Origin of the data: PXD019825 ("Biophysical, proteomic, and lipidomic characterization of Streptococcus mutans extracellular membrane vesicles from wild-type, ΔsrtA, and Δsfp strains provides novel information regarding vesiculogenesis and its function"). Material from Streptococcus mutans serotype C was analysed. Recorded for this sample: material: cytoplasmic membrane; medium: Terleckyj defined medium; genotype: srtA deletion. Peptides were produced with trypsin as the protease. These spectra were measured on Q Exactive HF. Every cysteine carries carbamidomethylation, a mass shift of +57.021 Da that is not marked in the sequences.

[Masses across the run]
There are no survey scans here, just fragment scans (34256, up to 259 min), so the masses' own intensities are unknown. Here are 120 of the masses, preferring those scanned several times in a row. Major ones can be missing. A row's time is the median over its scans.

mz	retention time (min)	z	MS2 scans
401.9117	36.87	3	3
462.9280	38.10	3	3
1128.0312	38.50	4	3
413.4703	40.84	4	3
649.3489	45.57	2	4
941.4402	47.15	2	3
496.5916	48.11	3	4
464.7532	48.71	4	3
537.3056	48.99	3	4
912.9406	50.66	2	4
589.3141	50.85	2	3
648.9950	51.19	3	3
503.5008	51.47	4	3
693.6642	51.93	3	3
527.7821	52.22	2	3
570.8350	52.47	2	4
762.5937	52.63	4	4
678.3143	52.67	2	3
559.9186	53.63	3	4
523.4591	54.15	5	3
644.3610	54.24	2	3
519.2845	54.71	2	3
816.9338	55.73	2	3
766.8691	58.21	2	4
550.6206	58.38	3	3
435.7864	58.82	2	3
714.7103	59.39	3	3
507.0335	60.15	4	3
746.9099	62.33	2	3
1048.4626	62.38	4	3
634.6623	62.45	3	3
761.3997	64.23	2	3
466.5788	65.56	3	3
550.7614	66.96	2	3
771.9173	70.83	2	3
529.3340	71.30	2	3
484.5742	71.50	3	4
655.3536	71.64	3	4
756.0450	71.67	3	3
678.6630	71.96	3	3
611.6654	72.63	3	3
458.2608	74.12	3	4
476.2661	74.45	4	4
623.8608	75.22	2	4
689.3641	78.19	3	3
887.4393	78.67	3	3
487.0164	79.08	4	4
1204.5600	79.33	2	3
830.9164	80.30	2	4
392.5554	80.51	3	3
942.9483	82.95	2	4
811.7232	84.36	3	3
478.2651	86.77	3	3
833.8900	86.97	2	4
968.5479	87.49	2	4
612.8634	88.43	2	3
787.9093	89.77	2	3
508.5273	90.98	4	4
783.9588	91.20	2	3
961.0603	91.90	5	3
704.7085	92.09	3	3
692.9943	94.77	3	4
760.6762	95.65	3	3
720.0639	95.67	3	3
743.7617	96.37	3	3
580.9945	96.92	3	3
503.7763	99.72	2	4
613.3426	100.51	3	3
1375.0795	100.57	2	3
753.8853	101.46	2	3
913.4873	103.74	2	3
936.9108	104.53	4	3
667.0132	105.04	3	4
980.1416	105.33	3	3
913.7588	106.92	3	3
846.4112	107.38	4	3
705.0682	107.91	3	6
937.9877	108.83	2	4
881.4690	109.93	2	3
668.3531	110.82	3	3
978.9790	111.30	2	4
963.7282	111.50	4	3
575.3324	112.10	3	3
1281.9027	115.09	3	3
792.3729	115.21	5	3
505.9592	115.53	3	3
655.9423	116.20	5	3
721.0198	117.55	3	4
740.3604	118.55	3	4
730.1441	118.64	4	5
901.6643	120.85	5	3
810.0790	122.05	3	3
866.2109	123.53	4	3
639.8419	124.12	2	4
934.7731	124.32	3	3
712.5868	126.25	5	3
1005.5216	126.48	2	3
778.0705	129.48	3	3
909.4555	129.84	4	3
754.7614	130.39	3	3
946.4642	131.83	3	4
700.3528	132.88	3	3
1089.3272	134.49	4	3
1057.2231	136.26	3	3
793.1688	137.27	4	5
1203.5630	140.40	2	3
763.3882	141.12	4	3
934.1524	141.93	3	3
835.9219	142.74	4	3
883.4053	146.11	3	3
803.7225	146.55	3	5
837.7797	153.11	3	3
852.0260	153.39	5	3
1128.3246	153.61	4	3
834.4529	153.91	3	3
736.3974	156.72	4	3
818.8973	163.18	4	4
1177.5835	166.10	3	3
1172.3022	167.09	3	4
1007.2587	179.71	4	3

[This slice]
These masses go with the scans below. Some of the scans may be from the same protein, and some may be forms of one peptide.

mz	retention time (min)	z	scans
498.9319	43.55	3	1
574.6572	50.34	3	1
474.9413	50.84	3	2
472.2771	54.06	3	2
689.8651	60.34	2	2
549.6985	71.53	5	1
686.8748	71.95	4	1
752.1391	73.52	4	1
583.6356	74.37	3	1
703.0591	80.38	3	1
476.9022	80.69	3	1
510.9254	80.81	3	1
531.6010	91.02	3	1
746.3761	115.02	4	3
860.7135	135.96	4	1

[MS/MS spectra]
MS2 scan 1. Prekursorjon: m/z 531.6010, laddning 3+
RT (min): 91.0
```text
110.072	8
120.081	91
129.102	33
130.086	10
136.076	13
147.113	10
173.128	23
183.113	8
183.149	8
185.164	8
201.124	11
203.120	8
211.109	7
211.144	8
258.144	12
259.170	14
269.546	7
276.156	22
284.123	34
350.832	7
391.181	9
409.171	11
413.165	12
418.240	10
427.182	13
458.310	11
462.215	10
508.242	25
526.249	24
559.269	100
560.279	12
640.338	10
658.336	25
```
ID: EVDTVLFMVPADEK (prob. 90%)
Peak assignments:
* 559.269 = y5
* 120.081 = immonium F
* 284.123 = internal PAD
* 129.102 = y1-H2O
* 658.336 = y6
* 526.249 = b5-H2O
* 276.156 = y2
* 427.182 = b4-H2O
* 258.144 = y2-H2O
* 413.165 = internal PADE
* 201.124 = a2
* 640.338 = y6-H2O
* 130.086 = y1-NH3
* 147.113 = y1
* 462.215 = y4
* 391.181 = y3
* 211.109 = b2-H2O

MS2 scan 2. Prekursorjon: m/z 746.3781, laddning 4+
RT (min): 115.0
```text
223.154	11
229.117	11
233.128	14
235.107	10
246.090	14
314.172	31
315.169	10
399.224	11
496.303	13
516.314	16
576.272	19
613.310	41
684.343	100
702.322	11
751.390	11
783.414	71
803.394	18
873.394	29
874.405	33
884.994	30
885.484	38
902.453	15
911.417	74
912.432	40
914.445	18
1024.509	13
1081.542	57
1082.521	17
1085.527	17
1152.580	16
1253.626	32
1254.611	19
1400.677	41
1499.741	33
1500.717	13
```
ID: HIGAYAAVMNGVDAIVFTAGIGENDAHIR (prob. 90%)
Peak assignments:
* 684.343 = b7
* 911.417 = y8
* 783.414 = b8
* 1081.542 = y10
* 613.310 = b6
* 1400.677 = y13
* 1499.741 = y14
* 1253.626 = y12
* 914.445 = b9
* 1085.527 = b11
* 1152.580 = y11
* 246.090 = internal MN
* 496.303 = y4
* 1024.509 = y9
* 399.224 = internal VDAI
* 223.154 = a2
* 235.107 = internal AY

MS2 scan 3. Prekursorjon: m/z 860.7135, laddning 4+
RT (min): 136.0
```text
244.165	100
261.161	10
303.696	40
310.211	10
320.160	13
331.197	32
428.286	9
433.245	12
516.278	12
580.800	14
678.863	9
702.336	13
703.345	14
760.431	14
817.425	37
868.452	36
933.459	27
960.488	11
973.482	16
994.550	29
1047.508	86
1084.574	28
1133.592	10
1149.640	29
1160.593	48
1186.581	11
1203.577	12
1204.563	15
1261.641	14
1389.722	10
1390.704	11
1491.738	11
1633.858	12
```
ID: SIQDFKDVNIITAFITPFKEDGSINFAALPK (prob. 90%)
Peak assignments:
* 244.165 = y2
* 1047.508 = b9
* 1160.593 = b10
* 817.425 = y15++
* 933.459 = b8
* 580.800 = b10++
* 760.431 = y7
* 1261.641 = y12
* 320.160 = internal TAF
* 1633.858 = y15
* 433.245 = internal ITAF
* 1389.722 = y13
* 261.161 = internal FI
* 678.863 = b12-H2O++
* 428.286 = y4
Further peaks fit a co-eluting peptide: LPVIENDVLVGLLTEGTIADANPSK (3+), giving b3 310.211, y3 331.197, y5 516.278, y7 702.336, y12 1203.577

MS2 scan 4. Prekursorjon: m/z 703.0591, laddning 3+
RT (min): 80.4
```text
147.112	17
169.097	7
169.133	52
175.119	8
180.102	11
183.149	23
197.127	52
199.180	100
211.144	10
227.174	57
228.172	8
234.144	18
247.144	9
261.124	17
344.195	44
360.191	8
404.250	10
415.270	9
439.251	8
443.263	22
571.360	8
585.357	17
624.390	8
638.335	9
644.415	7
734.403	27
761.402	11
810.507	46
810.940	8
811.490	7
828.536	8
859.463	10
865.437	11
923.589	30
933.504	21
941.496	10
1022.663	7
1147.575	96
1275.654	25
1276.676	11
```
ID: LIYPVFVKPANMGSSVGISK (prob. 99%)
Peak assignments:
* 199.180 = a2
* 1147.575 = y12
* 227.174 = b2
* 169.133 = internal PV-CO
* 197.127 = internal PV
* 344.195 = internal PVF
* 734.403 = y8
* 1275.654 = y13
* 443.263 = internal PVFV
* 234.144 = y2
* 261.124 = internal YP
* 147.112 = y1
* 865.437 = y9
* 761.402 = y15++
* 404.250 = y4
* 859.463 = y17++
* 247.144 = internal VF
* 638.335 = y13++
* 571.360 = internal PVFVK
* 810.940 = y16++
* 360.191 = internal YPV
* 169.097 = internal PA

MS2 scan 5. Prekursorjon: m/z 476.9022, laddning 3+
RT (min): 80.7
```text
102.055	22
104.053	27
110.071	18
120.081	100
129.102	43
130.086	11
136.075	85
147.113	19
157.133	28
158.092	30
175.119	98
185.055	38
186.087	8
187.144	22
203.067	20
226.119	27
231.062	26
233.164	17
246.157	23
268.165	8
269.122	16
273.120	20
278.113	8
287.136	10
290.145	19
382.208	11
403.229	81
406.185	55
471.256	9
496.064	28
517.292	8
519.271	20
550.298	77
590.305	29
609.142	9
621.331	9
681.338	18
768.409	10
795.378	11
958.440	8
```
ID: NATLAYNMFIDR (prob. 99%)
Peak assignments:
* 120.081 = immonium F
* 175.119 = y1
* 136.075 = immonium Y
* 403.229 = y3
* 550.298 = y4
* 158.092 = a2
* 104.053 = immonium M
* 273.120 = y2-NH3
* 290.145 = y2
* 681.338 = y5
* 269.122 = b3-H2O
* 382.208 = b4-H2O
* 795.378 = y6
* 287.136 = b3
* 471.256 = b5
* 186.087 = b2
* 958.440 = y7
* 278.113 = internal YN

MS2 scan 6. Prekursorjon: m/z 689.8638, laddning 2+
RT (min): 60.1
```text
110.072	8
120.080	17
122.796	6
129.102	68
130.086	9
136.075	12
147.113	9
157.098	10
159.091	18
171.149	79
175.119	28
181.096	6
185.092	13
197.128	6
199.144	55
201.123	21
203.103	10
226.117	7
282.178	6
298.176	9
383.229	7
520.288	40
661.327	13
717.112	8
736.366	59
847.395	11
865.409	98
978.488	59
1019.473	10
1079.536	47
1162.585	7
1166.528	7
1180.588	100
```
ID: VVTTLETDTMLR (prob. 99%)
Peak assignments:
* 1180.588 = y10
* 865.409 = y7
* 171.149 = a2
* 978.488 = y8
* 736.366 = y6
* 199.144 = b2
* 1079.536 = y9
* 520.288 = y4
* 175.119 = y1
* 201.123 = internal VT
* 185.092 = internal TT-H2O
* 847.395 = y7-H2O
* 203.103 = internal TT
* 383.229 = b4-H2O
* 1162.585 = y10-H2O
* 282.178 = b3-H2O

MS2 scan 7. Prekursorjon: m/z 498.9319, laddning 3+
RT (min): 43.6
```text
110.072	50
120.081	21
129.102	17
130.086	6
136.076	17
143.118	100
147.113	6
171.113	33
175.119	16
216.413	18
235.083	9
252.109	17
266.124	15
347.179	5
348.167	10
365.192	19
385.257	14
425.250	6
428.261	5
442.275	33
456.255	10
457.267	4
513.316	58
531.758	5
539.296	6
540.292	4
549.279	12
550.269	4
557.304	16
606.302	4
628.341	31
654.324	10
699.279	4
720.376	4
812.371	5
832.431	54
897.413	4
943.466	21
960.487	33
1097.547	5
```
ID: AVLNHQGFDAGPLR (prob. 99%)
Peak assignments:
* 143.118 = a2
* 513.316 = y5
* 832.431 = y8
* 110.072 = immonium H
* 171.113 = b2
* 960.487 = y9
* 442.275 = y4
* 628.341 = y6
* 943.466 = y9-NH3
* 120.081 = immonium F
* 365.192 = internal LNH
* 252.109 = internal NH
* 175.119 = y1
* 266.124 = internal HQ
* 385.257 = y3
* 549.279 = y10++
* 654.324 = y12-NH3++
* 425.250 = y4-NH3
* 1097.547 = y10
* 720.376 = b7
* 606.302 = y11++

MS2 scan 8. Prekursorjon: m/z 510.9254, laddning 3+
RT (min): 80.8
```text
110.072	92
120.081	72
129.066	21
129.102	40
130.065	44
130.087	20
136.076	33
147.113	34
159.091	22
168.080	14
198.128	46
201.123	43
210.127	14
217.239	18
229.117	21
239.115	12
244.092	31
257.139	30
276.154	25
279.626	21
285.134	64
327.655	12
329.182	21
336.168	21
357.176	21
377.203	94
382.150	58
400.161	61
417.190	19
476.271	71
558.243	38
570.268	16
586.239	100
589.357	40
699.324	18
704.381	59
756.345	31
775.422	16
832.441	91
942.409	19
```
ID: HFDWLGADIVTEK (prob. 99%)
Peak assignments:
* 586.239 = b4
* 377.203 = y3
* 110.072 = immonium H
* 832.441 = y8
* 120.081 = immonium F
* 476.271 = y4
* 285.134 = b2
* 400.161 = b3
* 704.381 = y6
* 382.150 = b3-H2O
* 201.123 = internal VT
* 129.102 = y1-H2O
* 589.357 = y5
* 558.243 = a4
* 147.113 = y1
* 244.092 = internal GAD
* 756.345 = b6
* 257.139 = a2
* 276.154 = y2
* 159.091 = immonium W
* 229.117 = internal DI
* 129.066 = internal GA
* 357.176 = internal LGAD
* 130.087 = y1-NH3
* 942.409 = b8
* 699.324 = b5
* 775.422 = y7

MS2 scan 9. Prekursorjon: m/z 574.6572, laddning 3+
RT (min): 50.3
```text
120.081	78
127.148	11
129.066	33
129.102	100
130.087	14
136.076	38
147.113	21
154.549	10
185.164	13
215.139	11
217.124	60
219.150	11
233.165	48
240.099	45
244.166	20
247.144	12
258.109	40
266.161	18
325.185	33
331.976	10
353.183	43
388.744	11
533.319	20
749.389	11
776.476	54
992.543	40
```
ID: EQIVFIDTPGIHKPK (prob. 90%)
Peak assignments:
* 129.102 = y1-H2O
* 120.081 = immonium F
* 776.476 = y7
* 240.099 = b2-H2O
* 353.183 = b3-H2O
* 992.543 = y9
* 258.109 = b2
* 147.113 = y1
* 244.166 = y2
* 533.319 = internal PGIHK
* 266.161 = internal HK
* 130.087 = y1-NH3
* 247.144 = internal VF
* 219.150 = internal VF-CO
* 388.744 = y7++

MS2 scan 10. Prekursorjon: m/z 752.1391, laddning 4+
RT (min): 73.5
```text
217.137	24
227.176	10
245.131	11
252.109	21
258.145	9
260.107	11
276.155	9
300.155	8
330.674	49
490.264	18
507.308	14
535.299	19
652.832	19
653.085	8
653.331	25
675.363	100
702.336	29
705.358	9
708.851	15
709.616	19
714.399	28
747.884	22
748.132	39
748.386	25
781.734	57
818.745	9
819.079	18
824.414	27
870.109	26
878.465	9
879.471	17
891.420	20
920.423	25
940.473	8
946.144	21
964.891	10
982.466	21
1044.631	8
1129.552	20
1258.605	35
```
ID: AVLNHQGFDAGPLRLPLVACTDEEARR (prob. 60%)
Peak assignments:
* 675.363 = y18+++
* 781.734 = y21+++
* 330.674 = y5++
* 748.132 = precursor-NH3++++ iso1
* 824.414 = y22+++
* 870.109 = y23+++
* 748.386 = precursor-NH3++++ iso2
* 747.884 = precursor-NH3++++
* 982.466 = b9
* 535.299 = b5
* 709.616 = y25++++
* 708.851 = y12++
* 507.308 = a5

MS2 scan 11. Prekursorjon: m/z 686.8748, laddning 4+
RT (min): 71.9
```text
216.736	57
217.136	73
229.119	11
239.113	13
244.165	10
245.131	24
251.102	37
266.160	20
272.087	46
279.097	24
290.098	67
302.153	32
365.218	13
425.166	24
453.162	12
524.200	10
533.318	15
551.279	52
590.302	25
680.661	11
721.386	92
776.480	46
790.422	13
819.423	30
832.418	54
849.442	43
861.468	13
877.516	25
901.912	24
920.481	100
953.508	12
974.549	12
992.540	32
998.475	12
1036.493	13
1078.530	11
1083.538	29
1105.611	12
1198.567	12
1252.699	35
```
Relative to scan 9, the neutral mass is about 1022.52 Da heavier. Recurring here: scan 9's y2, y7 and y9.
ID: IMGIYTTDKEQIVFIDTPGIHKPK (prob. 90%)
Peak assignments:
* 217.136 = a2
* 776.480 = y7
* 1252.699 = y11
* 992.540 = y9
* 302.153 = b3
* 877.516 = y8
* 245.131 = b2
* 533.318 = internal PGIHK
* 861.468 = y15++
* 974.549 = y9-H2O
* 244.165 = y2
Further peaks fit a co-eluting peptide: SSDYAQGIADAFK (2+), giving b3 290.098, y3 365.218, b4 453.162, b5 524.200, y5 551.279, y7 721.386, y8 849.442, y9 920.481, y10 1083.538, y11 1198.567

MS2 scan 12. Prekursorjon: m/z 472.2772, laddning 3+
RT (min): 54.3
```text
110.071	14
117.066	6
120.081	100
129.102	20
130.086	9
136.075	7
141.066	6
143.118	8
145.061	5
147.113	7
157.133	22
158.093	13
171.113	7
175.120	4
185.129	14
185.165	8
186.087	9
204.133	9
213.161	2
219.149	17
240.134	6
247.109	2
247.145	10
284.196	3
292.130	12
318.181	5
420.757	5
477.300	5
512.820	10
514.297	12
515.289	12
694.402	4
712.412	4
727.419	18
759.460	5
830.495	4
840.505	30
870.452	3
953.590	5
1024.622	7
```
ID: SGFVAILGRPNVGK (prob. 99%)
Peak assignments:
* 120.081 = immonium F
* 840.505 = y8
* 157.133 = internal AI-CO
* 129.102 = y1-H2O
* 727.419 = y7
* 219.149 = internal FV-CO
* 185.129 = internal AI
* 514.297 = y5
* 292.130 = b3
* 512.820 = y10++
* 247.145 = internal FV
* 130.086 = y1-NH3
* 204.133 = y2
* 143.118 = internal VA-CO
* 147.113 = y1
* 171.113 = internal VA
* 1024.622 = y10
* 117.066 = a2
* 953.590 = y9
* 477.300 = y9++
* 145.061 = b2
* 420.757 = y8++
* 318.181 = internal FVA
* 284.196 = internal VAI

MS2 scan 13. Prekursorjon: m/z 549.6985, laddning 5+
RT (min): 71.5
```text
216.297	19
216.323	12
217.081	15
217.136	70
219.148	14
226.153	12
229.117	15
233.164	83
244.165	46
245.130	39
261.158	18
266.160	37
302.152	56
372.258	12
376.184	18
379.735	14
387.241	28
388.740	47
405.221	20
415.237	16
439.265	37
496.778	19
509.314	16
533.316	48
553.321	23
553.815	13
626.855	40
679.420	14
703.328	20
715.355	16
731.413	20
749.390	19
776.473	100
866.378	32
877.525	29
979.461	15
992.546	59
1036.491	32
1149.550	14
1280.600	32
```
Same neutral mass as scan 11, in a different charge state and at about the same time. Shared peaks include that scan's b2, b3, y2, y7, y8 and y9.
ID: IMGIYTTDKEQIVFIDTPGIHKPK (prob. 99%)
Peak assignments:
* 776.473 = y7
* 233.164 = internal FI-CO
* 217.136 = a2
* 992.546 = y9
* 302.152 = b3
* 533.316 = internal PGIHK
* 388.740 = y7++
* 244.165 = y2
* 626.855 = y11++
* 245.130 = b2
* 439.265 = y8++
* 266.160 = internal HK
* 1280.600 = b11
* 877.525 = y8
* 387.241 = a4
* 553.321 = y10++
* 405.221 = internal PGIH
* 496.778 = y9++
* 376.184 = internal FID
* 261.158 = internal FI
* 415.237 = b4
* 509.314 = y4
* 229.117 = internal ID
* 217.081 = internal TD
* 679.420 = y6
* 226.153 = y2-H2O
* 372.258 = y3

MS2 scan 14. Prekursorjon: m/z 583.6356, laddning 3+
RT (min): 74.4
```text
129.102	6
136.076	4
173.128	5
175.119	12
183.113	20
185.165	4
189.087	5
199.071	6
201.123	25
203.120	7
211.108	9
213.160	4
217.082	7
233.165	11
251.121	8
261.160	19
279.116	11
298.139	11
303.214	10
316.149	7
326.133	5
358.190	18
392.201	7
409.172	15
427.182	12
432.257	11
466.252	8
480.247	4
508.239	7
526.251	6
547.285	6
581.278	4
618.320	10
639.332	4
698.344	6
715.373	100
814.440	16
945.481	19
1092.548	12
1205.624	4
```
Compared with scan 1, the neutral mass is about 156.10 Da heavier. Moved by the same mass: that scan's y1 to 303.214 (y2 here), y2 to 432.257 (y3 here), y3 to 547.285 (y4 here), y4 to 618.320 (y5 here), y5 to 715.373 (y6 here).
ID: EVDTVLFMVPADEKR (prob. 99%)
Peak assignments:
* 715.373 = y6
* 201.123 = a2
* 261.160 = internal LF
* 945.481 = y8
* 358.190 = y6++
* 814.440 = y7
* 427.182 = b4-H2O
* 175.119 = y1
* 1092.548 = y9
* 279.116 = internal FM
* 233.165 = internal LF-CO
* 432.257 = y3
* 618.320 = y5
* 303.214 = y2
* 211.108 = b2-H2O
* 251.121 = internal FM-CO
* 217.082 = internal DT
* 392.201 = internal LFM
* 316.149 = a3
* 547.285 = y4
* 199.071 = internal DT-H2O
* 698.344 = y6-NH3
* 526.251 = b5-H2O
* 326.133 = b3-H2O
* 189.087 = internal DT-CO
* 1205.624 = y10
* 185.165 = internal VL-CO
* 639.332 = b6-H2O
* 213.160 = internal VL

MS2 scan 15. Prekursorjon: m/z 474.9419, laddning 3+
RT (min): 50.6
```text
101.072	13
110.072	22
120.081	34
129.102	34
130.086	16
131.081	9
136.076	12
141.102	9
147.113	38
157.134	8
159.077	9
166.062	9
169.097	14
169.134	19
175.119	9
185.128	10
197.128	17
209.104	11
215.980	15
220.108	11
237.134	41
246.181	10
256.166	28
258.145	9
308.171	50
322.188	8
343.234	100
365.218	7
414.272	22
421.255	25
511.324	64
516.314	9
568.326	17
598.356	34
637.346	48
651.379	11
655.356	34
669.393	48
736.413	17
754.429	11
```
ID: VHALFSVASPAPVK (prob. 99%)
Peak assignments:
* 343.234 = y3
* 511.324 = y5
* 308.171 = b3
* 669.393 = y7
* 637.346 = b6-H2O
* 237.134 = b2
* 147.113 = y1
* 598.356 = y6
* 120.081 = immonium F
* 129.102 = y1-H2O
* 655.356 = b6
* 256.166 = y5++
* 421.255 = b4
* 414.272 = y4
* 110.072 = immonium H
* 169.134 = internal PV-CO
* 197.128 = internal PV
* 736.413 = b7-H2O
* 568.326 = b5
* 130.086 = y1-NH3
* 169.097 = internal PA
* 651.379 = y7-H2O
* 209.104 = internal HA
* 754.429 = b7
* 246.181 = y2
* 185.128 = internal AL
* 159.077 = internal AS
* 141.102 = internal PA-CO
* 258.145 = internal SVA
* 131.081 = internal AS-CO
* 157.134 = internal AL-CO
* 322.188 = internal HAL
* 365.218 = internal PAPV

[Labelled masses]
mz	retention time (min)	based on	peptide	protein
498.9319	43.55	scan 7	AVLNHQGFDAGPLR	dapA
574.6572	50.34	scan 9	EQIVFIDTPGIHKPK	era
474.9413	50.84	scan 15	VHALFSVASPAPVK	dapA
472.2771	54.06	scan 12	SGFVAILGRPNVGK	era
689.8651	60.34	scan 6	VVTTLETDTMLR	dapA
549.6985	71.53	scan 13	IMGIYTTDKEQIVFIDTPGIHKPK	era
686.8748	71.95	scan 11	IMGIYTTDKEQIVFIDTPGIHKPK	era
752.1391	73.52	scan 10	AVLNHQGFDAGPLRLPLVACTDEEARR (uncertain)	dapA, if the peptide is right
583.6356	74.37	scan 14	EVDTVLFMVPADEKR	era
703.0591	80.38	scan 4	LIYPVFVKPANMGSSVGISK	ddl
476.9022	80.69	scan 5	NATLAYNMFIDR	ackA
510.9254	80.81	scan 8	HFDWLGADIVTEK	ackA
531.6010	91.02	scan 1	EVDTVLFMVPADEK	era
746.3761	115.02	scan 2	HIGAYAAVMNGVDAIVFTAGIGENDAHIR	ackA
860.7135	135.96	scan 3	SIQDFKDVNIITAFITPFKEDGSINFAALPK	dapA

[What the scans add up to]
- Scans 1, 9, 11, 12, 13 and 14: 5 peptides of GTPase Era (era, P37214). These scans cover residues 5-18, 44-67 and 84-98 of its 299 residues.
- Scans 2, 5 and 8: 3 peptides of Acetate kinase (ackA, Q8DS57). These scans cover residues 298-309, 313-341 and 347-359 of its 399 residues.
- Scans 3, 6, 7 and 15: 4 peptides of 4-hydroxy-tetrahydrodipicolinate synthase (dapA, Q8DUE5). These scans cover residues 2-32, 146-157 and 246-273 of its 293 residues. Scan 10 may belong here too.